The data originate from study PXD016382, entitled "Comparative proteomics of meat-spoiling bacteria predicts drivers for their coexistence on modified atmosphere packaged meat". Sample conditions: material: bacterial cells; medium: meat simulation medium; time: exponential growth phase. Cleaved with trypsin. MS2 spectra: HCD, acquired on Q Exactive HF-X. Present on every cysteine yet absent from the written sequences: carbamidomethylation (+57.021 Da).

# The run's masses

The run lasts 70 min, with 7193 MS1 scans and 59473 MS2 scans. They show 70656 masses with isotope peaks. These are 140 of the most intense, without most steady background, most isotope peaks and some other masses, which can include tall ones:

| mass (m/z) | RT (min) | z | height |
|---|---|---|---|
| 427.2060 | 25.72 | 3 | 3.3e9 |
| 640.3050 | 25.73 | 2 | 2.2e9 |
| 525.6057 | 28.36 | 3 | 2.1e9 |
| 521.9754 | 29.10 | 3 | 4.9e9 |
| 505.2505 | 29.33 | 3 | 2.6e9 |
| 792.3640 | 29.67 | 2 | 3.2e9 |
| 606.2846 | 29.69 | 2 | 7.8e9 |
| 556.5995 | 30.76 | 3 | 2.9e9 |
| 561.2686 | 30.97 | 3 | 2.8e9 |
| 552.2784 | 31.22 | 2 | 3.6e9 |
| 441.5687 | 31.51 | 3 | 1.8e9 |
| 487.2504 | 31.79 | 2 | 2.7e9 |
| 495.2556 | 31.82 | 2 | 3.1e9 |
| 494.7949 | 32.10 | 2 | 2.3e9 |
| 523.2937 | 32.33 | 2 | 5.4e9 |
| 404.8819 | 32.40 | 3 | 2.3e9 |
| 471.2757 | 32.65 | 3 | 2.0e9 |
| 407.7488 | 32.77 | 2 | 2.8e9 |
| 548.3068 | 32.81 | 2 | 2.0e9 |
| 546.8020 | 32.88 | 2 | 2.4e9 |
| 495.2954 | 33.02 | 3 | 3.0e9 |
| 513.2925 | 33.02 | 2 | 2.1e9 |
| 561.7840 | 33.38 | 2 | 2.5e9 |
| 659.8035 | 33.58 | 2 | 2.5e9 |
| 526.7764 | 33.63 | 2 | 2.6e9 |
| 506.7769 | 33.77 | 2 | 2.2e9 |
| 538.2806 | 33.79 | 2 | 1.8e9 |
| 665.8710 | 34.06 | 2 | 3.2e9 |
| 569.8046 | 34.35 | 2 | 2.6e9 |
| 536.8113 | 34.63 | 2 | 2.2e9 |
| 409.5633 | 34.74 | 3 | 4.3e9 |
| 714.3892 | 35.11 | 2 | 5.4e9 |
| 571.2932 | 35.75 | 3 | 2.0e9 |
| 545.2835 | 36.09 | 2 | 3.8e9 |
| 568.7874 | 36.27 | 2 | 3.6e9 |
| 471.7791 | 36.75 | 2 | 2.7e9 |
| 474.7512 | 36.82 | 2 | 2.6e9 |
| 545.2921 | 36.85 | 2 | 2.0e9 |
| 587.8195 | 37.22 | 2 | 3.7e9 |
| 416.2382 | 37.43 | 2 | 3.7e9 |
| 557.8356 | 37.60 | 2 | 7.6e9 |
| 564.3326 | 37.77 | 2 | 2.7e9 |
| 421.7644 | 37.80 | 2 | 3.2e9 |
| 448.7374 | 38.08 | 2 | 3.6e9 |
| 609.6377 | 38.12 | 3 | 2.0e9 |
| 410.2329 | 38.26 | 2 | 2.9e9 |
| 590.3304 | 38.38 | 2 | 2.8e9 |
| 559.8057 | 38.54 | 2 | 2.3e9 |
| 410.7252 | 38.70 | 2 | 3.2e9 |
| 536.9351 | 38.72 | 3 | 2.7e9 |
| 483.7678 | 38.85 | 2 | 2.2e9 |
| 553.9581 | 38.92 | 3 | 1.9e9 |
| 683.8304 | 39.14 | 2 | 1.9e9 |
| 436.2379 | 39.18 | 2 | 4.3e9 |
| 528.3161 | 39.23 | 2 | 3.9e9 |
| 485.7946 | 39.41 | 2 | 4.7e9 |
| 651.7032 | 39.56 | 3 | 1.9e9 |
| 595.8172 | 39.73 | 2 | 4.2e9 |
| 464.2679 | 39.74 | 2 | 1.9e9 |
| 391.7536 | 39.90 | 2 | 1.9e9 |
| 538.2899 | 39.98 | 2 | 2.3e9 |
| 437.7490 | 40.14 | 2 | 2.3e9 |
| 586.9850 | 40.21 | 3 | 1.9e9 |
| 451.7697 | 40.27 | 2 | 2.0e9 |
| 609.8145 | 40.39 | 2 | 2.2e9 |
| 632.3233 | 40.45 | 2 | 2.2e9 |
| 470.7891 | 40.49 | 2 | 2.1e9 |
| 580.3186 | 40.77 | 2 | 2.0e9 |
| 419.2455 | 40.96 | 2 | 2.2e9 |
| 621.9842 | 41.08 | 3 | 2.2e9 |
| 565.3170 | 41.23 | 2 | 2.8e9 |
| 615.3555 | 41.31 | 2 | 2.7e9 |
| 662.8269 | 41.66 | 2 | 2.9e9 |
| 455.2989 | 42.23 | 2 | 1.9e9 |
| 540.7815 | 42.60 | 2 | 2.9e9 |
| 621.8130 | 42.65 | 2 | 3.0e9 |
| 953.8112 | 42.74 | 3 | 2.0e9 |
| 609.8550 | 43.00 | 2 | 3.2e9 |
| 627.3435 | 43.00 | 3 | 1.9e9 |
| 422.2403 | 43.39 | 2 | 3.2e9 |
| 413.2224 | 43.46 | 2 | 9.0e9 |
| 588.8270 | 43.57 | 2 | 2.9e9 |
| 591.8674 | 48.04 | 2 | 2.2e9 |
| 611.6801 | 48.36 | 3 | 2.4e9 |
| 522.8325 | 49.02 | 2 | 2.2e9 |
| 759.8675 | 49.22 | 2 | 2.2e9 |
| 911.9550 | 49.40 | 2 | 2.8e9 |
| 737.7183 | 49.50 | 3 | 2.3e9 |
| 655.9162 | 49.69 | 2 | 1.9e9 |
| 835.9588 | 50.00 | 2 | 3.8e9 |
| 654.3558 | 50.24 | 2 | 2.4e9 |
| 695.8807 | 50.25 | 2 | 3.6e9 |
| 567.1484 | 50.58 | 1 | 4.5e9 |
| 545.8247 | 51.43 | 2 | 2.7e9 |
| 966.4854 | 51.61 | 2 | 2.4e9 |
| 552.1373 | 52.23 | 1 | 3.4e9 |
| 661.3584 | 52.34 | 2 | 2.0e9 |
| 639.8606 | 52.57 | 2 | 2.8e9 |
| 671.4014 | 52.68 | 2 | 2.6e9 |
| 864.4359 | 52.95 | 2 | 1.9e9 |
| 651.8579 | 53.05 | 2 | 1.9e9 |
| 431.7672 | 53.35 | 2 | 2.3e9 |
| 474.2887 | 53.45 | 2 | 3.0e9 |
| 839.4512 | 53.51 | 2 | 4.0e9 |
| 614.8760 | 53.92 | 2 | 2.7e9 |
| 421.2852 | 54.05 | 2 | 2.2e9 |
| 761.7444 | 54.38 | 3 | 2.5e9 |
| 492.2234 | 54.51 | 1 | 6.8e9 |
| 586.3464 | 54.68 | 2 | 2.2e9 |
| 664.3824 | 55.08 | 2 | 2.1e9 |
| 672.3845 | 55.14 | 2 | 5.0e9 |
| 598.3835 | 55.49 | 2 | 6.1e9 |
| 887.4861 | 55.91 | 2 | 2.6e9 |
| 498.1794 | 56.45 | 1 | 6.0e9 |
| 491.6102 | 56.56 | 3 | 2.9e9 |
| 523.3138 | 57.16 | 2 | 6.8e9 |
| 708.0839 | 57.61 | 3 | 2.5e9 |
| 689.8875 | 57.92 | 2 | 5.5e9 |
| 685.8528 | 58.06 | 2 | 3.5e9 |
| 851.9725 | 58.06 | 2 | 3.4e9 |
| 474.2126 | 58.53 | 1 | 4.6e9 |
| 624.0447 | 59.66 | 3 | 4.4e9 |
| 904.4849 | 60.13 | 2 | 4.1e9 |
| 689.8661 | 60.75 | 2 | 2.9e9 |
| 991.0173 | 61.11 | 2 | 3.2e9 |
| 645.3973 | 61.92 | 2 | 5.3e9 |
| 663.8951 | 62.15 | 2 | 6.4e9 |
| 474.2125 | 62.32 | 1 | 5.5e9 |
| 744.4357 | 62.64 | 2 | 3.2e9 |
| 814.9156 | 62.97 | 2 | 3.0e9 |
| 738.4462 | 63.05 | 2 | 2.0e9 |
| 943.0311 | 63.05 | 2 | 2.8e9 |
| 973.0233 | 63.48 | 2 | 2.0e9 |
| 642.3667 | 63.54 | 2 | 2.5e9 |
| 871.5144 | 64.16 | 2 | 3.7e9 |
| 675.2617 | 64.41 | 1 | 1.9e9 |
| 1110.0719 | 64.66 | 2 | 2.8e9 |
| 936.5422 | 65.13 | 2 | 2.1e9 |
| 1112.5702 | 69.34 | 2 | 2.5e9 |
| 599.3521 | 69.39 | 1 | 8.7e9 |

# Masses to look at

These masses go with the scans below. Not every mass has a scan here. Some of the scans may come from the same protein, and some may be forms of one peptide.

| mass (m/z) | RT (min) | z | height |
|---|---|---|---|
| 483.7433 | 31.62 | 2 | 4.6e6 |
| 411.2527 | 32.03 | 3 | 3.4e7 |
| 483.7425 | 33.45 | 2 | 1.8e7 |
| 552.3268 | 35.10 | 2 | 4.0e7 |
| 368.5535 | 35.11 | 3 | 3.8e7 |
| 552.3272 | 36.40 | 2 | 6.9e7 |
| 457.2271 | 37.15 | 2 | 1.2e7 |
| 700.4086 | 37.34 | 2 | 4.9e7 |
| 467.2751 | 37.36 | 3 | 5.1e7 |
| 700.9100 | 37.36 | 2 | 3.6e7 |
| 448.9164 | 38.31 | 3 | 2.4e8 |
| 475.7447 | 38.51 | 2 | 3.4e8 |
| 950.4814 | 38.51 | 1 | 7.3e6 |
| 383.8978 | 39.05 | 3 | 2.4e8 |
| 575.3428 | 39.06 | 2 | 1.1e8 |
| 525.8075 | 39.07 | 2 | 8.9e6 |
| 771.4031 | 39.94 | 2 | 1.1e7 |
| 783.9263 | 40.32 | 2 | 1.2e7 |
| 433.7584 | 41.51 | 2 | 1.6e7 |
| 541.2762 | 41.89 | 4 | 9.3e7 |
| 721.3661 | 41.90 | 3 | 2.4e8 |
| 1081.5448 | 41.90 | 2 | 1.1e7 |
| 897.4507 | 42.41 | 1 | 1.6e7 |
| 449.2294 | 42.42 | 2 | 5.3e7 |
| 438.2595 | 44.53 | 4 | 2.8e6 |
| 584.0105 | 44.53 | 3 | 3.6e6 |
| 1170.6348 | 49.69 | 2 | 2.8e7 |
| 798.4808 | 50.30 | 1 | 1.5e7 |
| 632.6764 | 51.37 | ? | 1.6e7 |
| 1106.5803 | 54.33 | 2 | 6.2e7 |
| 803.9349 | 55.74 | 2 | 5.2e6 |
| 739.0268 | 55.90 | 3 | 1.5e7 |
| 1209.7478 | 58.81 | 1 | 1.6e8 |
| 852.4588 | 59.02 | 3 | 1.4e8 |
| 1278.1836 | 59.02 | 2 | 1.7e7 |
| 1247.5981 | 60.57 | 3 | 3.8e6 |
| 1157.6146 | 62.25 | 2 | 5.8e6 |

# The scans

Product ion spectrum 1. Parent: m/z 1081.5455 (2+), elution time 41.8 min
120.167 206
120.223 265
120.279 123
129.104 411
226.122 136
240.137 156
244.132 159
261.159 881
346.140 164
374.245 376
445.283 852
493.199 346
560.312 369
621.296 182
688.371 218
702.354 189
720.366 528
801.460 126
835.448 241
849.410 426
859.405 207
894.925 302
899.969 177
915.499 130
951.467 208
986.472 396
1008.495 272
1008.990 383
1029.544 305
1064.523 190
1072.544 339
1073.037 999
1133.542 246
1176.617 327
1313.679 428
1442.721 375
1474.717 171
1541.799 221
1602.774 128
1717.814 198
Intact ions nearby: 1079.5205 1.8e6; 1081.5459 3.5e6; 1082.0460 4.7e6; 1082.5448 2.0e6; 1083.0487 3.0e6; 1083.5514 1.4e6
Best candidate: FSEEKVEHFNNLQDALNK (confident)
From: Arabinan synthesis protein (CKN69_12100, A0A2R8A1W9)
Annotation: {"y2": 261.159, "y3": 374.245, "y4": 445.283, "y5": 560.312, "y6": 688.371, "y7": 801.460, "y8": 915.499, "y9": 1029.544, "y10": 1176.617, "y11": 1313.679, "y12": 1442.721, "y13": 1541.799, "y14²⁺": 835.448, "y15²⁺": 899.969, "b4": 493.199, "b5": 621.296, "b6": 720.366, "b7": 849.410, "b8": 986.472, "b9": 1133.542, "b12": 1474.717, "b13": 1602.774, "b14": 1717.814, "b14²⁺": 859.405, "b15²⁺": 894.925, "b16²⁺": 951.467, "b17²⁺": 1008.495, "y1-H2O": 129.104, "y2-NH3": 244.132, "b6-H2O": 702.354, "p-H2O²⁺": 1072.544, "p-NH3²⁺": 1073.037, "b17²⁺ iso1": 1008.990}

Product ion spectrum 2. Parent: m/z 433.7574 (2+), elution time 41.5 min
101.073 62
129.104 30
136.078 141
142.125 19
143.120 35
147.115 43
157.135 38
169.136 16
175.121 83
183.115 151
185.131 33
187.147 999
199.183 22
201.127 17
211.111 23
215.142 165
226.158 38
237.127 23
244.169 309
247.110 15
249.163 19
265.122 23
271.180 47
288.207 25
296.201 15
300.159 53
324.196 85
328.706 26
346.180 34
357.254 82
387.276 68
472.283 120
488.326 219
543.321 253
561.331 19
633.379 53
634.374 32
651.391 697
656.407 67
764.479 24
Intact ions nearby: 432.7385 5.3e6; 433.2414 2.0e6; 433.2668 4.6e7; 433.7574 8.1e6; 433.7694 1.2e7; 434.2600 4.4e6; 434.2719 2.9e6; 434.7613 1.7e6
Best candidate: (pyro)-EVLADLPK (leaning)
From: Arabinan synthesis protein (CKN69_12100, A0A2R8A1W9), if the peptide is right
Annotation: {"y1": 147.115, "y2": 244.169, "y3": 357.254, "y4": 472.283, "y5": 543.321, "y6": 656.407, "y6²⁺": 328.706, "b2": 211.111, "b3": 324.196, "y1-H2O": 129.104, "y2-H2O": 226.158, "a2": 183.115, "a3": 296.201, "internal LAD": 300.159}

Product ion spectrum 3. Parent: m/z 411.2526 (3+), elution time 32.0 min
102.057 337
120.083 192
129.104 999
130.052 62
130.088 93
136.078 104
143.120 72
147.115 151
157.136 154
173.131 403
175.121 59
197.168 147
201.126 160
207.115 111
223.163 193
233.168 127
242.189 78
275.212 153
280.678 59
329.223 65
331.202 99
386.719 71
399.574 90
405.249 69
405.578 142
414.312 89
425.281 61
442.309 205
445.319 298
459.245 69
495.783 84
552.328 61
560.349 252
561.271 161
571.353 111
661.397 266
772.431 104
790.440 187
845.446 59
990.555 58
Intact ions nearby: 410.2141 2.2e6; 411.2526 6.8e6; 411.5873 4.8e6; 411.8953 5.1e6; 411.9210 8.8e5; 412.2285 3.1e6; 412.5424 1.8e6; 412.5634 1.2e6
Best candidate: KISIETDGLKK (confident)
From: Arabinan synthesis protein (CKN69_12100, A0A2R8A1W9)
Annotation: {"y1": 147.115, "y2": 275.212, "y4": 445.319, "y4²⁺": 223.163, "y5": 560.349, "y5²⁺": 280.678, "y6": 661.397, "y6²⁺": 331.202, "y7": 790.440, "y9": 990.555, "y9²⁺": 495.783, "y10²⁺": 552.328, "b2": 242.189, "b3": 329.223, "b4": 442.309, "b5": 571.353, "y1-H2O": 129.104, "y1-NH3": 130.088, "y7-H2O": 772.431, "y7-H2O²⁺": 386.719, "b4-NH3": 425.281, "a4": 414.312, "p-H2O³⁺": 405.249, "p-NH3³⁺": 405.578, "internal IS-CO": 173.131, "internal IS": 201.126, "imm E": 102.057}

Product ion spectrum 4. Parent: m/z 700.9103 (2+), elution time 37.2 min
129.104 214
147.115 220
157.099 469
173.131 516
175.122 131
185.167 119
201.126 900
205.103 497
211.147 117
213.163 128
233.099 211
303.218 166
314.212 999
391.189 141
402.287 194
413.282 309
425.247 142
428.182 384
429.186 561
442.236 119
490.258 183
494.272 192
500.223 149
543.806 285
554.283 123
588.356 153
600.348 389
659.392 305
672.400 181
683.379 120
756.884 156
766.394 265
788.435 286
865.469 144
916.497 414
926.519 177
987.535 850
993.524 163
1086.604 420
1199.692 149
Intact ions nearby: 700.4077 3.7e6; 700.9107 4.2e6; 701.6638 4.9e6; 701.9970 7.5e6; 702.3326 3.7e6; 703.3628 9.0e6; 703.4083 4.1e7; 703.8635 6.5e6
Best candidate: SIIVAQEAADRVK as its M+1 isotope (confident)
From: Arabinan synthesis protein (CKN69_12100, A0A2R8A1W9)
Annotation: {"y1": 147.115, "y3": 402.287, "y5": 588.356, "y6": 659.392, "y7": 788.435, "y8": 916.497, "y9": 987.535, "y9²⁺": 494.272, "y10": 1086.604, "y10²⁺": 543.806, "y11": 1199.692, "y11²⁺": 600.348, "b2": 201.126, "b3": 314.212, "b4": 413.282, "y1-H2O": 129.104, "a2": 173.131, "internal IV-CO": 185.167, "internal IV": 213.163}

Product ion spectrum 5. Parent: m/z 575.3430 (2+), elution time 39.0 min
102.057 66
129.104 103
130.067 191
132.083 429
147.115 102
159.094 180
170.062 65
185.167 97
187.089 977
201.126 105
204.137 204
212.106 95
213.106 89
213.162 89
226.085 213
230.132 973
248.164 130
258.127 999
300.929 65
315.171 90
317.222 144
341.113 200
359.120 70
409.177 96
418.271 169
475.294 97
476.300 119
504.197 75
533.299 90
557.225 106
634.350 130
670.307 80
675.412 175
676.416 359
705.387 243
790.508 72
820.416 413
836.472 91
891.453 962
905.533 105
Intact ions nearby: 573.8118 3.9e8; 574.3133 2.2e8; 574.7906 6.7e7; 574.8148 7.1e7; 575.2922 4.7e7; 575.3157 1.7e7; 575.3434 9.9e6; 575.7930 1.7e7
Best candidate: VLTPLDIHNK (tentative)
From: Arabinan synthesis protein (CKN69_12100, A0A2R8A1W9), if the peptide is right
Annotation: {"y1": 147.115, "y7": 836.472, "b2": 213.162, "a2": 185.167}

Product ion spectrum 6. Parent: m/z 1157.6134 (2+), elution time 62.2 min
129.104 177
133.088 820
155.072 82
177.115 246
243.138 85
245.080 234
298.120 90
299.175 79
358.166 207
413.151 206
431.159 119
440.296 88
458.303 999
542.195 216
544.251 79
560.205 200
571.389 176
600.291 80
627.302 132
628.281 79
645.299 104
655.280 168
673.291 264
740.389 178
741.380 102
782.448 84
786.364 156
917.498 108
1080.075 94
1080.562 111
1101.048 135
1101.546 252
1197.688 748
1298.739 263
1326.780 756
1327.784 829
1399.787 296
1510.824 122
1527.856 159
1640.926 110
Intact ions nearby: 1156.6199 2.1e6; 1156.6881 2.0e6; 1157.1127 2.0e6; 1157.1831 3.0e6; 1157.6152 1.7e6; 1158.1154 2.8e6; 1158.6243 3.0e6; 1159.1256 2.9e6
Best candidate: EWDELLQTTPGETLEIPTLK as its M+1 isotope (fairly confident)
From: Arabinan synthesis protein (CKN69_12100, A0A2R8A1W9)
Annotation: {"y4": 458.303, "y5": 571.389, "y11": 1197.688, "y12": 1298.739, "y13": 1399.787, "y14": 1527.856, "y15": 1640.926, "b3": 431.159, "b4": 560.205, "b5": 673.291, "y1-H2O": 129.104, "y4-H2O": 440.296, "y14-NH3": 1510.824, "b2-H2O": 298.120, "b3-H2O": 413.151, "b4-H2O": 542.195, "b5-H2O": 655.280, "a5": 645.299, "internal EL": 243.138, "internal DE": 245.080, "internal DEL": 358.166, "internal WDEL": 544.251, "internal PGETLE": 627.302}

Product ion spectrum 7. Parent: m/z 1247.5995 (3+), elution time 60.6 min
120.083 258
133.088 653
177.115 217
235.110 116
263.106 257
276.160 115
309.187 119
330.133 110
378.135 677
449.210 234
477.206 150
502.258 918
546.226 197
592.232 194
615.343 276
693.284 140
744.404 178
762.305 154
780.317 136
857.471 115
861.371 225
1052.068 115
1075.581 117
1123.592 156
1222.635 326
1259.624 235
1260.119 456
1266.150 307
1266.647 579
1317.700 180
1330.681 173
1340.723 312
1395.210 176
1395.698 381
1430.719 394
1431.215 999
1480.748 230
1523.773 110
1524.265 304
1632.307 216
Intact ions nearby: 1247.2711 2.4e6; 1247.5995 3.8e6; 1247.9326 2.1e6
Best candidate: FDDVDTSVAEESPEDLNYRVEGTLEAIELPEEK as its M+2 isotope (fairly confident)
From: Arabinan synthesis protein (CKN69_12100, A0A2R8A1W9)
Annotation: {"y2": 276.160, "y4": 502.258, "y5": 615.343, "y7": 857.471, "y18²⁺": 1052.068, "y21²⁺": 1222.635, "y22²⁺": 1266.150, "y23²⁺": 1330.681, "y25²⁺": 1430.719, "y27²⁺": 1523.773, "b2": 263.106, "b3": 378.135, "b4": 477.206, "b5": 592.232, "b6": 693.284, "b7": 780.317, "b7-H2O": 762.305, "b8-H2O": 861.371, "a2": 235.110, "a4": 449.210, "internal DDV": 330.133, "imm F": 120.083, "y22²⁺ iso1": 1266.647, "y25²⁺ iso1": 1431.215, "y27²⁺ iso1": 1524.265}

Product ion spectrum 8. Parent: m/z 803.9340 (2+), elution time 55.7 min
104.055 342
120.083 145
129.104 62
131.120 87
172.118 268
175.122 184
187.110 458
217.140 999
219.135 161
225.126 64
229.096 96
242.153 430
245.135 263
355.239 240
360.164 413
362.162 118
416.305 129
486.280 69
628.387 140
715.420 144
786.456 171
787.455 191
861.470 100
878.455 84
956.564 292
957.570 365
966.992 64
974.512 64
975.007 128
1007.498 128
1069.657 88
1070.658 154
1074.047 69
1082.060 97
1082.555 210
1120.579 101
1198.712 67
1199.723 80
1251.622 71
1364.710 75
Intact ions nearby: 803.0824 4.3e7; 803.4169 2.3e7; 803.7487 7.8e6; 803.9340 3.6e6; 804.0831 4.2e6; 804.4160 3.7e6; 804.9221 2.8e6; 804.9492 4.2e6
Best candidate: LQLMIESQLEM(ox)VR as its M+1 isotope (confident)
From: Arabinan synthesis protein (CKN69_12100, A0A2R8A1W9)
Annotation: {"y1": 175.122, "y7": 878.455, "y8": 1007.498, "y9": 1120.579, "y10": 1251.622, "y11": 1364.710, "b2": 242.153, "b3": 355.239, "b4": 486.280, "b2-NH3": 225.126, "imm M": 104.055}

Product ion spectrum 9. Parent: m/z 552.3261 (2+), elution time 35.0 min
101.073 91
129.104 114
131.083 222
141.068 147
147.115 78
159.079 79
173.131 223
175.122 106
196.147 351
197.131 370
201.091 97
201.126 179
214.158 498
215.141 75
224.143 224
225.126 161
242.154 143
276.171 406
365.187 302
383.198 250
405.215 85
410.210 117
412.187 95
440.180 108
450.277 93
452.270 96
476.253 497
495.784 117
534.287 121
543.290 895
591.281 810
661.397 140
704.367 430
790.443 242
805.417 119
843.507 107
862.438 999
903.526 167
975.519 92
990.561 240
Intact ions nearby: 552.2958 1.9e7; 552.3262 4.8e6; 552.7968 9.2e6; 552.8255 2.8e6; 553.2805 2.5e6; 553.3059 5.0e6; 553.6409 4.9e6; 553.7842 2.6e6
Relative to scan 3, the neutral mass is about 128.10 Da lighter. Shared peaks include that scan's y1, y6, y7, y9 and y9²⁺. Shifted by that mass: scan 3's b3 to 201.126 (b2 here).
Best candidate: ISIETDGLKK (confident)
From: Arabinan synthesis protein (CKN69_12100, A0A2R8A1W9)
Annotation: {"y1": 147.115, "y6": 661.397, "y7": 790.443, "y8": 903.526, "y8²⁺": 452.270, "y9": 990.561, "y9²⁺": 495.784, "b2": 201.126, "y1-H2O": 129.104, "a2": 173.131}
Likely also present: QLGTLDAETR (2+), giving y1 175.122, b2 242.154, y2 276.171, y3 405.215, y4 476.253, y5 591.281, y6 704.367, y7 805.417, y8 862.438, y9 975.519

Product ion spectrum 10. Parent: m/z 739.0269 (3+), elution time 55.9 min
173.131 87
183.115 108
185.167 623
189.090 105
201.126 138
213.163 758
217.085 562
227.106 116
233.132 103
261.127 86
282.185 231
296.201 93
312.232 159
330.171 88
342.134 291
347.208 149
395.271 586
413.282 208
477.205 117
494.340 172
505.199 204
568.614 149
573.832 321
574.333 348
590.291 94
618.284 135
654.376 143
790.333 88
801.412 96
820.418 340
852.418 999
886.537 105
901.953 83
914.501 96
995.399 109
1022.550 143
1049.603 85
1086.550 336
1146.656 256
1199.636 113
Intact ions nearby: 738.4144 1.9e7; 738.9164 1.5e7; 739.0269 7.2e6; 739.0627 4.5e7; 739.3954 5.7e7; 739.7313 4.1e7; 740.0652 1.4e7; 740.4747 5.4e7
Best candidate: MRGYDQDEVNDYLDQIIK (tentative)
From: Arabinan synthesis protein (CKN69_12100, A0A2R8A1W9), if the peptide is right
Annotation: {"b8": 995.399}

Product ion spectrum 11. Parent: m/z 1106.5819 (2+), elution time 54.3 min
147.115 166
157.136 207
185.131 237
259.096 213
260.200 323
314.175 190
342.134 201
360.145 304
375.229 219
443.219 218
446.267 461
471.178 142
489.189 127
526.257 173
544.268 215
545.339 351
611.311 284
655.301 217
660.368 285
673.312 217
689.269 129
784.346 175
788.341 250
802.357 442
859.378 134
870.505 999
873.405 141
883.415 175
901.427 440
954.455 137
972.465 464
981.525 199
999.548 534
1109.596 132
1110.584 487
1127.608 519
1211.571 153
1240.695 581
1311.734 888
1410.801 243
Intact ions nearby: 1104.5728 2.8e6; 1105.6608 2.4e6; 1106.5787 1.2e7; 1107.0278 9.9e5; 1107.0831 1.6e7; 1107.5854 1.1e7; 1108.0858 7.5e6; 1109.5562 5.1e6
Best candidate: AIEETEEVAIQEPIDVADIK (confident)
From: Arabinan synthesis protein (CKN69_12100, A0A2R8A1W9)
Annotation: {"y1": 147.115, "y2": 260.200, "y3": 375.229, "y4": 446.267, "y5": 545.339, "y6": 660.368, "y8": 870.505, "y9": 999.548, "y10": 1127.608, "y11": 1240.695, "y12": 1311.734, "y13": 1410.801, "b2": 185.131, "b3": 314.175, "b4": 443.219, "b5": 544.268, "b6": 673.312, "b7": 802.357, "b8": 901.427, "b9": 972.465, "y10-H2O": 1109.596, "y10-NH3": 1110.584, "b5-H2O": 526.257, "b6-H2O": 655.301, "b7-H2O": 784.346, "b8-H2O": 883.415, "b9-H2O": 954.455, "a2": 157.136, "internal EE": 259.096, "internal EET-H2O": 342.134, "internal EET": 360.145, "internal EETE": 489.189, "internal PIDVAD": 611.311}

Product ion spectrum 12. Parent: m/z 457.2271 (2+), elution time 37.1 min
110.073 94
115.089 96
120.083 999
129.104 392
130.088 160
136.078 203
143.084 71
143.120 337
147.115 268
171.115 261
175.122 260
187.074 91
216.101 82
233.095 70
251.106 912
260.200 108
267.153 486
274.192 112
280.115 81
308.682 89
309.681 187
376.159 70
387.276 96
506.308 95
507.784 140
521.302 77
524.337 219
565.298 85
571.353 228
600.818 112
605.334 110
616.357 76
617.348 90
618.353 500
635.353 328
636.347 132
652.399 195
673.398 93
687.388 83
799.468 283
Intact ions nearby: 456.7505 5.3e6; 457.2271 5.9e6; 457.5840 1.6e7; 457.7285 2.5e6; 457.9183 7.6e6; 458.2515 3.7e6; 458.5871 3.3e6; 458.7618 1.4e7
Best candidate: DYEM(ox)VLK (confident)
From: Arabinan synthesis protein (CKN69_12100, A0A2R8A1W9)
Annotation: {"y1": 147.115, "y2": 260.200, "y4": 506.308, "y5": 635.353, "y1-NH3": 130.088, "a2": 251.106, "imm Y": 136.078}

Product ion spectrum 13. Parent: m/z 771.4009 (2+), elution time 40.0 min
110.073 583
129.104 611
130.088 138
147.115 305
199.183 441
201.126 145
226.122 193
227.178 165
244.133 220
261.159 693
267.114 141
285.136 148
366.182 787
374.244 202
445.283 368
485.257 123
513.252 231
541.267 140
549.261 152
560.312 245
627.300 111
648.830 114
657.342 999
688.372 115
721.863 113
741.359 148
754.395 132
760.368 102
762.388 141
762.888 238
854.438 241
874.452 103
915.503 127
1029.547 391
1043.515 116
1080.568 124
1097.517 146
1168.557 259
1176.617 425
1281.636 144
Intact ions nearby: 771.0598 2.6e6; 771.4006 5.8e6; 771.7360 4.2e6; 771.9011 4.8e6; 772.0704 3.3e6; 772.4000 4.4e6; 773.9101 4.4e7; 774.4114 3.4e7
Relative to scan 1, this peptide measures about 620.29 Da lighter. The peaks in common include scan 1's y2, y3, y4, y5, y6, y8, y9 and y10. Moved by the same mass, divided by the ion's charge: that scan's b8 to 366.182 (b3 here), b9 to 513.252 (b4 here), b14 to 1097.517 (b9 here), b14²⁺ to 549.261 (b9²⁺ here).
Best candidate: VEHFNNLQDALNK (confident)
From: Arabinan synthesis protein (CKN69_12100, A0A2R8A1W9)
Annotation: {"y1": 147.115, "y2": 261.159, "y3": 374.244, "y4": 445.283, "y5": 560.312, "y6": 688.372, "y8": 915.503, "y9": 1029.547, "y10": 1176.617, "y11²⁺": 657.342, "y12²⁺": 721.863, "b3": 366.182, "b4": 513.252, "b5": 627.300, "b9": 1097.517, "b9²⁺": 549.261, "b10": 1168.557, "b11": 1281.636, "y1-H2O": 129.104, "y1-NH3": 130.088, "y2-NH3": 244.133, "y11-NH3²⁺": 648.830, "a2": 201.126, "a4": 485.257, "p-H2O²⁺": 762.388, "p-NH3²⁺": 762.888, "internal EH": 267.114, "internal HF": 285.136, "imm H": 110.073}

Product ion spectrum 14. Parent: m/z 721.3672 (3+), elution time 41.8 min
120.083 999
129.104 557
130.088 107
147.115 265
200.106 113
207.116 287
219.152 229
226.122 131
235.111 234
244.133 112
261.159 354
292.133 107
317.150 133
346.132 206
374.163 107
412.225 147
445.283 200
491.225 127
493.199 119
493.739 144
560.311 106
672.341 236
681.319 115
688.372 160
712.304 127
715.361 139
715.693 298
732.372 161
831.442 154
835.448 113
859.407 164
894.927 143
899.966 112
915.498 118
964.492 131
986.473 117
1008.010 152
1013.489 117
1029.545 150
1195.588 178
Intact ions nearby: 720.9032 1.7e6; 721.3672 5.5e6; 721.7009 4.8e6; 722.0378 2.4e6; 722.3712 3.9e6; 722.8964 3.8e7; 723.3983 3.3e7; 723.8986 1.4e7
The same neutral mass as scan 1, at another charge and at about the same time. The peaks in common include scan 1's y2, y4, y5, y6, y8, y9, y14²⁺ and y15²⁺.
Best candidate: FSEEKVEHFNNLQDALNK (confident)
From: Arabinan synthesis protein (CKN69_12100, A0A2R8A1W9)
Annotation: {"y1": 147.115, "y2": 261.159, "y4": 445.283, "y5": 560.311, "y6": 688.372, "y8": 915.498, "y9": 1029.545, "y14²⁺": 835.448, "y15²⁺": 899.966, "y16²⁺": 964.492, "y17²⁺": 1008.010, "y17³⁺": 672.341, "b2": 235.111, "b4": 493.199, "b8": 986.473, "b8²⁺": 493.739, "b11²⁺": 681.319, "b14²⁺": 859.407, "b15²⁺": 894.927, "y1-H2O": 129.104, "y1-NH3": 130.088, "y2-NH3": 244.133, "a2": 207.116, "p-H2O³⁺": 715.361, "p-NH3³⁺": 715.693, "internal SEE": 346.132, "imm F": 120.083}

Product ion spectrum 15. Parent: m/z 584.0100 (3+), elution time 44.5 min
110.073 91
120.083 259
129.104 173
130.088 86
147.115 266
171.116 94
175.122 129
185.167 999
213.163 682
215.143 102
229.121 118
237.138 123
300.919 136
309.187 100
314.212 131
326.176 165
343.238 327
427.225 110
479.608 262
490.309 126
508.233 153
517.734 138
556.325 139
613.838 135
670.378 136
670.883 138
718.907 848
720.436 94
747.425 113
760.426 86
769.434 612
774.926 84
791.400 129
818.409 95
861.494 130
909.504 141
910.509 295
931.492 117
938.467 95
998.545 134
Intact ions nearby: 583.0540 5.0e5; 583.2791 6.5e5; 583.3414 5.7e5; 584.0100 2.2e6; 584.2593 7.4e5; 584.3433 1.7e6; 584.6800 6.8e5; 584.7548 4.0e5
Best candidate: VLTPLDIHNKEFPVK (confident)
From: Arabinan synthesis protein (CKN69_12100, A0A2R8A1W9)
Annotation: {"y1": 147.115, "y3": 343.238, "y4": 490.309, "y7": 861.494, "y9²⁺": 556.325, "y10²⁺": 613.838, "y11²⁺": 670.378, "y12²⁺": 718.907, "y12³⁺": 479.608, "y13²⁺": 769.434, "b2": 213.163, "b3": 314.212, "y1-H2O": 129.104, "y1-NH3": 130.088, "y13-H2O²⁺": 760.426, "a2": 185.167, "internal LT": 215.143, "internal LD": 229.121, "internal PLD": 326.176, "internal TPLD": 427.225, "imm H": 110.073, "imm F": 120.083, "y11²⁺ iso1": 670.883}

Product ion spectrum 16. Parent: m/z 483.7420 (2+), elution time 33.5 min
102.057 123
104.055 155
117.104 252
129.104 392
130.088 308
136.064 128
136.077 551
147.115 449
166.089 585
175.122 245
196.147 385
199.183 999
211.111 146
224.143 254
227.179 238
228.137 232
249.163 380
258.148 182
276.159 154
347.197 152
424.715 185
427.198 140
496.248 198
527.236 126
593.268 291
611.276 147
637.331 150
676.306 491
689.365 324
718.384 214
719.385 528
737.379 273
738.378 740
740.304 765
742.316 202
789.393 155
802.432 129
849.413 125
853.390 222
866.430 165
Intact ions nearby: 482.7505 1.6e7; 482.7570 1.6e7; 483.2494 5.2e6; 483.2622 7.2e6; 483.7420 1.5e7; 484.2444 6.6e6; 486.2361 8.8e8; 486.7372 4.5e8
Best candidate: IIM(ox)MDAEK (confident)
From: Arabinan synthesis protein (CKN69_12100, A0A2R8A1W9)
Annotation: {"y1": 147.115, "y2": 276.159, "y3": 347.197, "y5": 593.268, "y6": 740.304, "y7": 853.390, "y7²⁺": 427.198, "b2": 227.179, "y1-H2O": 129.104, "y1-NH3": 130.088, "y2-H2O": 258.148, "y6-CH4SO": 676.306, "y7-CH4SO": 789.393, "a2": 199.183, "imm E": 102.057, "imm M": 104.055}

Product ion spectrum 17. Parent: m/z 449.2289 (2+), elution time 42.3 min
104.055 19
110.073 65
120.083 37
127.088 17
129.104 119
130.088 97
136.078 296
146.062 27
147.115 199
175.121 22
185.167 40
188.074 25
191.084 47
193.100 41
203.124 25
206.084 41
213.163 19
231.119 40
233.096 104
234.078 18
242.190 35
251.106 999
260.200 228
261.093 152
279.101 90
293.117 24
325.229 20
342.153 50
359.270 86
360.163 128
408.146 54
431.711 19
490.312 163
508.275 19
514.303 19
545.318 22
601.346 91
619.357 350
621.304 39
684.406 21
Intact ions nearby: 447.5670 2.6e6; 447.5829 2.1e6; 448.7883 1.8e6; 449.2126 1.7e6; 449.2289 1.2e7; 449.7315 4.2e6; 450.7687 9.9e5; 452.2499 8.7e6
Against scan 12, the neutral mass is about 16.00 Da lighter. Shared peaks include scan 12's y1 and y2. Moved by the same mass: scan 12's y4 to 490.312, y5 to 619.357.
Best candidate: DYEMVLK (confident)
From: Arabinan synthesis protein (CKN69_12100, A0A2R8A1W9)
Annotation: {"y1": 147.115, "y2": 260.200, "y3": 359.270, "y4": 490.312, "y5": 619.357, "b2": 279.101, "b3": 408.146, "y1-H2O": 129.104, "y1-NH3": 130.088, "y2-H2O": 242.190, "y5-H2O": 601.346, "b2-H2O": 261.093, "a2": 251.106, "internal VL-CO": 185.167, "internal MV-CO": 203.124, "internal VL": 213.163, "internal MV": 231.119, "internal YE": 293.117, "internal EMV-H2O": 342.153, "internal EMV": 360.163, "imm M": 104.055, "imm Y": 136.078}

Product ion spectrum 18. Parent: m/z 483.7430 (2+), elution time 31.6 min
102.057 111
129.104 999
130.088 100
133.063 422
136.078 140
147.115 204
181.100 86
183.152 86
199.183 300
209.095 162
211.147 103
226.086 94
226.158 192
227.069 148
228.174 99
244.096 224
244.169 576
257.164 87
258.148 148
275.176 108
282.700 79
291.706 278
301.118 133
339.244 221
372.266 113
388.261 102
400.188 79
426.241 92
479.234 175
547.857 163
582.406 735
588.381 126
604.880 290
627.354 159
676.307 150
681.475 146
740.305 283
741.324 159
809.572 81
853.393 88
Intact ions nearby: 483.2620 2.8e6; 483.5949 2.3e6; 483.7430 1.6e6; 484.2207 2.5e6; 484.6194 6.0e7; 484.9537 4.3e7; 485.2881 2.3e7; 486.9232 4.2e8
Best candidate: IIMM(ox)DAEK (tentative); IIM(ox)MDAEK (tentative)
From: Arabinan synthesis protein (CKN69_12100, A0A2R8A1W9)
Annotation for the first candidate: {"y1": 147.115, "y6": 740.305, "y7": 853.393, "y1-NH3": 130.088, "y2-H2O": 258.148, "a2": 199.183}

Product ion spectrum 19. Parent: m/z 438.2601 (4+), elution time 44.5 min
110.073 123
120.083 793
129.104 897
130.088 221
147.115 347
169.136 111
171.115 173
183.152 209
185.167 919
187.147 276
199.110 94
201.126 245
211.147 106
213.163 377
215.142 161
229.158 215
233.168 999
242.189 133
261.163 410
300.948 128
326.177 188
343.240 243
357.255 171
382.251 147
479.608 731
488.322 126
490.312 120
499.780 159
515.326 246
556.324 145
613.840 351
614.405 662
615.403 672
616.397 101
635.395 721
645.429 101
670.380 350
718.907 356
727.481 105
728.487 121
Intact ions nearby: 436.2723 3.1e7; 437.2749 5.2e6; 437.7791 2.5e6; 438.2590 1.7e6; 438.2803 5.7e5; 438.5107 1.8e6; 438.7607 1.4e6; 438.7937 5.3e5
The same neutral mass as scan 15, in a different charge state and at about the same time. Shared peaks include scan 15's y1, y3, y4, y9²⁺, y10²⁺, y11²⁺, y12²⁺ and y12³⁺.
Best candidate: VLTPLDIHNKEFPVK (confident)
From: Arabinan synthesis protein (CKN69_12100, A0A2R8A1W9)
Annotation: {"y1": 147.115, "y3": 343.240, "y4": 490.312, "y8²⁺": 499.780, "y9²⁺": 556.324, "y10²⁺": 613.840, "y11²⁺": 670.380, "y12²⁺": 718.907, "y12³⁺": 479.608, "b2": 213.163, "y1-H2O": 129.104, "y1-NH3": 130.088, "y2-NH3": 229.158, "a2": 185.167, "internal TP-CO": 171.115, "internal PL-CO": 183.152, "internal LT-CO": 187.147, "internal TP": 199.110, "internal PL": 211.147, "internal LT": 215.142, "internal PLD": 326.177, "imm H": 110.073, "imm F": 120.083}

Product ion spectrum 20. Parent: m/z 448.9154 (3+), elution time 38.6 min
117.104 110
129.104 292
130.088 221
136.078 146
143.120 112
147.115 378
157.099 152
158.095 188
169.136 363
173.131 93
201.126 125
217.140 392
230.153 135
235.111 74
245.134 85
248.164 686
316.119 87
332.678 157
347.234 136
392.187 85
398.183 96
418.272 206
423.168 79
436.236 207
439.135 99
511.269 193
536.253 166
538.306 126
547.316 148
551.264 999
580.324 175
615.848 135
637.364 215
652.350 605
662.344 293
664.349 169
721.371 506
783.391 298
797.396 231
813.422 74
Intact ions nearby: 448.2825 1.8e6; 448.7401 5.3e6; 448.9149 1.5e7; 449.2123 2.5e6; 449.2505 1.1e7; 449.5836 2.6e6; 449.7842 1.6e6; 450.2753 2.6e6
Best candidate: NADRLLDEAVTK (confident)
From: Arabinan synthesis protein (CKN69_12100, A0A2R8A1W9)
Annotation: {"y1": 147.115, "y2": 248.164, "y3": 347.234, "y4": 418.272, "y5": 547.316, "y6": 662.344, "y10²⁺": 580.324, "y11²⁺": 615.848, "y1-H2O": 129.104, "y1-NH3": 130.088, "y2-H2O": 230.153, "y4-NH3²⁺": 201.126, "a2": 158.095, "internal DEA": 316.119}

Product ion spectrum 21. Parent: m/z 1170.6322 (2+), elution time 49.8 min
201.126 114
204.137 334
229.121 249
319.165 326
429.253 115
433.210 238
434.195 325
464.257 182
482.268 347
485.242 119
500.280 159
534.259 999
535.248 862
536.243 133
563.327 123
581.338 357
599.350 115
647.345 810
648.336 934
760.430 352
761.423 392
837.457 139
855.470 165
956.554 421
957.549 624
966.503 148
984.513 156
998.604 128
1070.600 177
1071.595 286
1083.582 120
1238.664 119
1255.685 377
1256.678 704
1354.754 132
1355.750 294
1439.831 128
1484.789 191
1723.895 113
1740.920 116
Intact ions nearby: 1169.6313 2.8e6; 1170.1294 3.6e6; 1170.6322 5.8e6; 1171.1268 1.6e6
Relative to scan 11, this peptide measures about 128.10 Da heavier. Moved by the same mass: that scan's y8 to 998.604 (y9 here), y10 to 1255.685 (y11 here), y12 to 1439.831 (y13 here).
Best candidate: AIEETEEVAIQEPIDVADIKK (tentative)
From: Arabinan synthesis protein (CKN69_12100, A0A2R8A1W9), if the peptide is right
Annotation: {"y9": 998.604, "y11": 1255.685, "y13": 1439.831, "y11-NH3": 1238.664, "y14-NH3²⁺": 761.423}

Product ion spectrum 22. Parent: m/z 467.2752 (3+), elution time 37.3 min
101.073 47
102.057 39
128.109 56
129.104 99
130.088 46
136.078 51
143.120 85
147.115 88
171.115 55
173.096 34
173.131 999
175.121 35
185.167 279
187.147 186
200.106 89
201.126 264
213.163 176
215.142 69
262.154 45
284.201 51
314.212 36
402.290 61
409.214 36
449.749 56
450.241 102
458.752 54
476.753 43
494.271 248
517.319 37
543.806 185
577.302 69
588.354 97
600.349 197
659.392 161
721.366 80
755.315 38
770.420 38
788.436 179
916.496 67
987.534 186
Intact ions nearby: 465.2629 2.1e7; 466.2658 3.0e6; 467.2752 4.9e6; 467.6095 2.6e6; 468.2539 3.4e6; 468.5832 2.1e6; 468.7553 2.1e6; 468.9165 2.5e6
Best candidate: SIIVAQEAADRVK (confident)
From: Arabinan synthesis protein (CKN69_12100, A0A2R8A1W9)
Annotation: {"y1": 147.115, "y3": 402.290, "y4": 517.319, "y5": 588.354, "y6": 659.392, "y7": 788.436, "y8": 916.496, "y8²⁺": 458.752, "y9": 987.534, "y9²⁺": 494.271, "y10²⁺": 543.806, "y11²⁺": 600.349, "b2": 201.126, "b3": 314.212, "y1-H2O": 129.104, "y1-NH3": 130.088, "y7-H2O": 770.420, "y8-H2O²⁺": 449.749, "y8-NH3²⁺": 450.241, "a2": 173.131, "internal VA-CO": 143.120, "internal VA": 171.115, "internal IV-CO": 185.167, "internal AQ": 200.106, "internal IV": 213.163, "internal IVA": 284.201, "imm Q": 101.073, "imm E": 102.057}

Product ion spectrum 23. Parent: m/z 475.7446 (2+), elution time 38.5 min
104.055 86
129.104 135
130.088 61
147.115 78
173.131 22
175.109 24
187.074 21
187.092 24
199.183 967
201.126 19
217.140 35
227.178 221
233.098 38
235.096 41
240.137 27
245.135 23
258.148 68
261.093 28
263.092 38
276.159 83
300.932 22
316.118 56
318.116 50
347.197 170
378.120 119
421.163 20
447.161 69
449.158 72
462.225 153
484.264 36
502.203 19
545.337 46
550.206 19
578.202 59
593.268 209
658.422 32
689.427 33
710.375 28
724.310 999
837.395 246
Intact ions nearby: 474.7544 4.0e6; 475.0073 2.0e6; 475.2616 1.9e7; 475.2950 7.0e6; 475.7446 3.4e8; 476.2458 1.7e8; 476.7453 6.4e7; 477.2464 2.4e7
Compared with scan 16, the neutral mass is about 15.99 Da lighter. The peaks in common include scan 16's b2, y1, y2, y3 and y5. Moved by the same mass: that scan's y6 to 724.310, y7 to 837.395.
Best candidate: IIMMDAEK (confident)
From: Arabinan synthesis protein (CKN69_12100, A0A2R8A1W9)
Annotation: {"y1": 147.115, "y2": 276.159, "y3": 347.197, "y4": 462.225, "y5": 593.268, "y6": 724.310, "y7": 837.395, "b2": 227.178, "y1-H2O": 129.104, "y1-NH3": 130.088, "y2-H2O": 258.148, "a2": 199.183, "internal DA": 187.074, "internal IM-CO": 217.140, "internal MM-CO": 235.096, "internal IM": 245.135, "internal MM": 263.092, "internal DAE": 316.118, "internal MDA": 318.116, "internal MMD": 378.120, "internal MDAE": 447.161, "internal MMDA": 449.158, "imm M": 104.055}

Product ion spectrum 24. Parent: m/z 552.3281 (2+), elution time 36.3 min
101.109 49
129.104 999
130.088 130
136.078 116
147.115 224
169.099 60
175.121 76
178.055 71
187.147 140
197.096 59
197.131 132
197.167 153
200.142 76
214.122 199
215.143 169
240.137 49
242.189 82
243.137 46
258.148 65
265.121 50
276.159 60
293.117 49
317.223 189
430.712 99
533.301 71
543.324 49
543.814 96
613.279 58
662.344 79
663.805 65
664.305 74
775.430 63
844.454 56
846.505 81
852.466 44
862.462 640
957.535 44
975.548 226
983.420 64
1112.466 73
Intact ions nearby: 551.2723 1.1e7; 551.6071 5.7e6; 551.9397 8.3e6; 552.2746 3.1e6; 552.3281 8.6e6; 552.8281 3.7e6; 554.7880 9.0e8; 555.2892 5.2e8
Compared with scan 3, this peptide measures about 128.09 Da lighter. The peaks in common include that scan's b2 and y1. Moved by the same mass: that scan's y4 to 317.223 (y3 here), y6 to 533.301 (y5 here), y7 to 662.344 (y6 here), y9 to 862.462 (y8 here).
Best candidate: KISIETDGLK (confident)
From: Arabinan synthesis protein (CKN69_12100, A0A2R8A1W9)
Annotation: {"y1": 147.115, "y3": 317.223, "y5": 533.301, "y6": 662.344, "y7": 775.430, "y8": 862.462, "y9": 975.548, "b2": 242.189, "b8": 844.454, "b9": 957.535, "y1-H2O": 129.104, "y1-NH3": 130.088, "y5-H2O²⁺": 258.148, "a1": 101.109, "p-H2O²⁺": 543.324, "p-NH3²⁺": 543.814, "internal IE-CO": 215.143, "internal IE": 243.137}

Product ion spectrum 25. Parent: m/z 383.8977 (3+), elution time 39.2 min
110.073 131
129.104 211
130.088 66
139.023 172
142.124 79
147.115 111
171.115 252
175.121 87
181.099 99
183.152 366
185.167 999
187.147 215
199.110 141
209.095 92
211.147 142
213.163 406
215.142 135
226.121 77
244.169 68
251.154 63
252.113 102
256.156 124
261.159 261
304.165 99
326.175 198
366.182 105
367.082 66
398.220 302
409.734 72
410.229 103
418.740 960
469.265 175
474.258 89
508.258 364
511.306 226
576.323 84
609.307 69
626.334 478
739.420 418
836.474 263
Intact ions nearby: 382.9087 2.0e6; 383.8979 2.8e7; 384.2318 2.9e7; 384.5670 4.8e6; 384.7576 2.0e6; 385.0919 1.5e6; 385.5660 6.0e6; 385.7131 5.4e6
Compared with scan 15, this peptide measures about 600.34 Da lighter. Shared peaks include that scan's b2 and y1. Moved by the same mass, divided by the ion's charge: scan 15's y7 to 261.159 (y2 here), y9²⁺ to 256.156 (y4²⁺ here), y12²⁺ to 418.740 (y7²⁺ here), y13²⁺ to 469.265 (y8²⁺ here).
Best candidate: VLTPLDIHNK (confident)
From: Arabinan synthesis protein (CKN69_12100, A0A2R8A1W9)
Annotation: {"y1": 147.115, "y2": 261.159, "y3": 398.220, "y4": 511.306, "y4²⁺": 256.156, "y5": 626.334, "y6": 739.420, "y7": 836.474, "y7²⁺": 418.740, "y8²⁺": 469.265, "b2": 213.163, "y1-H2O": 129.104, "y1-NH3": 130.088, "y5-NH3": 609.307, "y7-H2O²⁺": 409.734, "y7-NH3²⁺": 410.229, "a2": 185.167, "internal TP-CO": 171.115, "internal TP-H2O": 181.099, "internal PL-CO": 183.152, "internal LT-CO": 187.147, "internal TP": 199.110, "internal PL": 211.147, "internal LT": 215.142, "internal IH": 251.154, "internal HN": 252.113, "internal PLD": 326.175, "internal DIH": 366.182, "internal PLDIH": 576.323, "imm H": 110.073}

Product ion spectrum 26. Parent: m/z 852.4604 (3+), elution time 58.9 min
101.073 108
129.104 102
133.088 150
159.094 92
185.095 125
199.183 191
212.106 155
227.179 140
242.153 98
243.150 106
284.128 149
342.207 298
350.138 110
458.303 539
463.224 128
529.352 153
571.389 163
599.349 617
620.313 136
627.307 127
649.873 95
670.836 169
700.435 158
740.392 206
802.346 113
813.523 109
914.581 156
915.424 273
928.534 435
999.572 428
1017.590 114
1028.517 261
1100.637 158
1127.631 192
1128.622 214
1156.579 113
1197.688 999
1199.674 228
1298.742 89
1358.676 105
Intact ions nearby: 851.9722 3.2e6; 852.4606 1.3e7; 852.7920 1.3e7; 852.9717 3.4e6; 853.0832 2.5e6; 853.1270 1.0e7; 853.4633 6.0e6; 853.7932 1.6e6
Best candidate: NKEWDELLQTTPGETLEIPTLK (confident)
From: Arabinan synthesis protein (CKN69_12100, A0A2R8A1W9)
Annotation: {"y4": 458.303, "y5": 571.389, "y6": 700.435, "y7": 813.523, "y10": 1100.637, "y11": 1197.688, "y11²⁺": 599.349, "y12": 1298.742, "y12²⁺": 649.873, "b2": 243.150, "b6": 802.346, "b7": 915.424, "b8": 1028.517, "b9": 1156.579, "b11": 1358.676, "y1-H2O": 129.104, "y6-NH3²⁺": 342.207, "b10-H2O²⁺": 620.313, "b11-H2O²⁺": 670.836, "internal LQ": 242.153, "internal PGE": 284.128, "internal PGETLE": 627.307, "imm Q": 101.073, "imm W": 159.094}
Likely also present: LLDYAQAGDNIGALLR (2+), giving b2 227.179, y5 529.352, y9 928.534, y10 999.572, y11 1127.631

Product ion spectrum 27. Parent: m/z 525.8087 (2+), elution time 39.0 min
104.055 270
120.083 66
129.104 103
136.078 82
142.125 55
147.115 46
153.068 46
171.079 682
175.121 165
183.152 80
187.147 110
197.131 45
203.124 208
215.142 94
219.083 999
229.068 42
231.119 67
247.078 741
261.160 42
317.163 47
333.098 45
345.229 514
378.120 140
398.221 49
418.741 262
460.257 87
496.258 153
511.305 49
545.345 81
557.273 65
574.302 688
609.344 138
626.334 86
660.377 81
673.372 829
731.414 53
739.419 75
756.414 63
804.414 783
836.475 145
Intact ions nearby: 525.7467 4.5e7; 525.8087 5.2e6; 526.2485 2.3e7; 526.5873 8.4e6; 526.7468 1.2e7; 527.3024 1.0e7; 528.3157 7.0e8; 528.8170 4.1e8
Compared with scan 25, the neutral mass is about 99.07 Da lighter. The two peak together, so the shorter may have broken off the longer in the ion source. Shared peaks include that scan's y1, y2, y3, y4, y5, y6, y7 and y7²⁺.
Best candidate: LTPLDIHNK (fairly confident)
From: Arabinan synthesis protein (CKN69_12100, A0A2R8A1W9)
Annotation: {"y1": 147.115, "y2": 261.160, "y3": 398.221, "y4": 511.305, "y5": 626.334, "y6": 739.419, "y7": 836.475, "y7²⁺": 418.741, "b2": 215.142, "y1-H2O": 129.104, "y8-H2O²⁺": 460.257, "b2-H2O": 197.131, "a2": 187.147}

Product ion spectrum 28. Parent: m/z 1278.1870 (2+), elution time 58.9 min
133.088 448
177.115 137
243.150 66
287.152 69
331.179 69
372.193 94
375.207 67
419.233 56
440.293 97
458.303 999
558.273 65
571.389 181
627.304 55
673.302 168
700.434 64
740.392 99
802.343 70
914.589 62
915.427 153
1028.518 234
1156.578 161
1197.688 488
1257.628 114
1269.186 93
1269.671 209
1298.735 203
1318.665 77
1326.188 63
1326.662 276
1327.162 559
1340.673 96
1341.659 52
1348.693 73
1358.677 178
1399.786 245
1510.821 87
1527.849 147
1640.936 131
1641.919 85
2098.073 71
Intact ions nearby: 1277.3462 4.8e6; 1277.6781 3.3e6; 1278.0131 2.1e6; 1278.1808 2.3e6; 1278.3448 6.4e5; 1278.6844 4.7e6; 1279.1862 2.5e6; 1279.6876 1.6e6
Same neutral mass as scan 26, at another charge and at about the same time. Recurring here: that scan's b8, b9, b11, y4, y5, y6, y11 and y12.
Best candidate: NKEWDELLQTTPGETLEIPTLK (confident)
From: Arabinan synthesis protein (CKN69_12100, A0A2R8A1W9)
Annotation: {"y4": 458.303, "y5": 571.389, "y6": 700.434, "y11": 1197.688, "y12": 1298.735, "y13": 1399.786, "y14": 1527.849, "y15": 1640.936, "b2": 243.150, "b3": 372.193, "b4": 558.273, "b5": 673.302, "b6": 802.343, "b7": 915.427, "b8": 1028.518, "b9": 1156.578, "b10": 1257.628, "b11": 1358.677, "b18": 2098.073, "y4-H2O": 440.293, "y14-NH3": 1510.821, "b11-H2O": 1340.673, "b11-NH3": 1341.659, "p-H2O²⁺": 1269.186, "p-NH3²⁺": 1269.671, "internal PGETLE": 627.304}

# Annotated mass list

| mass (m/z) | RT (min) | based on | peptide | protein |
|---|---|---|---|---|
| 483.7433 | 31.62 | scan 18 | IIMM(ox)DAEK (site uncertain) | Arabinan synthesis protein (A0A2R8A1W9) |
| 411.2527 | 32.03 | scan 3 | KISIETDGLKK | Arabinan synthesis protein (A0A2R8A1W9) |
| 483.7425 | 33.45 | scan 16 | IIM(ox)MDAEK | Arabinan synthesis protein (A0A2R8A1W9) |
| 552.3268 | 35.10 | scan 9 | ISIETDGLKK | Arabinan synthesis protein (A0A2R8A1W9) |
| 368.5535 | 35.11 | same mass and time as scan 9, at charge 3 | ISIETDGLKK | Arabinan synthesis protein (A0A2R8A1W9) |
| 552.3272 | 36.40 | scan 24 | KISIETDGLK | Arabinan synthesis protein (A0A2R8A1W9) |
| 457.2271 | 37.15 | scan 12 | DYEM(ox)VLK | Arabinan synthesis protein (A0A2R8A1W9) |
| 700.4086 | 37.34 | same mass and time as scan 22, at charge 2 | SIIVAQEAADRVK | Arabinan synthesis protein (A0A2R8A1W9) |
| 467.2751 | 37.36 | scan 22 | SIIVAQEAADRVK | Arabinan synthesis protein (A0A2R8A1W9) |
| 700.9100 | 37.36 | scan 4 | SIIVAQEAADRVK as its M+1 isotope | Arabinan synthesis protein (A0A2R8A1W9) |
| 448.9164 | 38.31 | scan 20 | NADRLLDEAVTK | Arabinan synthesis protein (A0A2R8A1W9) |
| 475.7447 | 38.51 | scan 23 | IIMMDAEK | Arabinan synthesis protein (A0A2R8A1W9) |
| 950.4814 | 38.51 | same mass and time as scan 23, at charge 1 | IIMMDAEK | Arabinan synthesis protein (A0A2R8A1W9) |
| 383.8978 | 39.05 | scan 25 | VLTPLDIHNK | Arabinan synthesis protein (A0A2R8A1W9) |
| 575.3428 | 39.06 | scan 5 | VLTPLDIHNK (uncertain) | Arabinan synthesis protein (A0A2R8A1W9), if the peptide is right |
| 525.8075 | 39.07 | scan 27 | LTPLDIHNK | Arabinan synthesis protein (A0A2R8A1W9) |
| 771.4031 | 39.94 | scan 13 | VEHFNNLQDALNK | Arabinan synthesis protein (A0A2R8A1W9) |
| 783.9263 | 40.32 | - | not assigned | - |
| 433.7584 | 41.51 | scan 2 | (pyro)-EVLADLPK (uncertain) | Arabinan synthesis protein (A0A2R8A1W9), if the peptide is right |
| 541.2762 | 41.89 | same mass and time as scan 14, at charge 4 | FSEEKVEHFNNLQDALNK | Arabinan synthesis protein (A0A2R8A1W9) |
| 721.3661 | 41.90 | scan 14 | FSEEKVEHFNNLQDALNK | Arabinan synthesis protein (A0A2R8A1W9) |
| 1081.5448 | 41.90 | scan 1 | FSEEKVEHFNNLQDALNK | Arabinan synthesis protein (A0A2R8A1W9) |
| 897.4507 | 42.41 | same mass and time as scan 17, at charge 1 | DYEMVLK | Arabinan synthesis protein (A0A2R8A1W9) |
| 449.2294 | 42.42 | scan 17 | DYEMVLK | Arabinan synthesis protein (A0A2R8A1W9) |
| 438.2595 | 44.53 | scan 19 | VLTPLDIHNKEFPVK | Arabinan synthesis protein (A0A2R8A1W9) |
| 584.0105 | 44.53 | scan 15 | VLTPLDIHNKEFPVK | Arabinan synthesis protein (A0A2R8A1W9) |
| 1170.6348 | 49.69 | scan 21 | AIEETEEVAIQEPIDVADIKK (uncertain) | Arabinan synthesis protein (A0A2R8A1W9), if the peptide is right |
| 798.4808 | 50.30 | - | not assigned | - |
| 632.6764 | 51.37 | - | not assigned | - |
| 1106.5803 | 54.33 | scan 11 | AIEETEEVAIQEPIDVADIK | Arabinan synthesis protein (A0A2R8A1W9) |
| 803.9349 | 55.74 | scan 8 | LQLMIESQLEM(ox)VR as its M+1 isotope | Arabinan synthesis protein (A0A2R8A1W9) |
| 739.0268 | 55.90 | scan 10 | MRGYDQDEVNDYLDQIIK (uncertain) | Arabinan synthesis protein (A0A2R8A1W9), if the peptide is right |
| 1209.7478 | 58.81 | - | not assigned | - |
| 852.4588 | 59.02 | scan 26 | NKEWDELLQTTPGETLEIPTLK | Arabinan synthesis protein (A0A2R8A1W9) |
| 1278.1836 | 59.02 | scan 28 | NKEWDELLQTTPGETLEIPTLK | Arabinan synthesis protein (A0A2R8A1W9) |
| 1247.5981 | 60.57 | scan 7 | FDDVDTSVAEESPEDLNYRVEGTLEAIELPEEK as its M+2 isotope | Arabinan synthesis protein (A0A2R8A1W9) |
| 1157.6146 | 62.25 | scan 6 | EWDELLQTTPGETLEIPTLK as its M+1 isotope | Arabinan synthesis protein (A0A2R8A1W9) |

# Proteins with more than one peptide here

- Scans 1, 3, 4, 6, 7, 8, 9, 11, 12, 13, 14, 15, 16, 17, 18, 19, 20, 22, 23, 24, 25, 26, 27 and 28: 17 peptides of Arabinan synthesis protein (CKN69_12100, A0A2R8A1W9). These scans cover residues 2-16, 35-41, 52-82, 91-110, 113-123, 132-166, 175-194 and 196-228 of its 228 residues. Scans 2, 5, 10 and 21 may belong here too.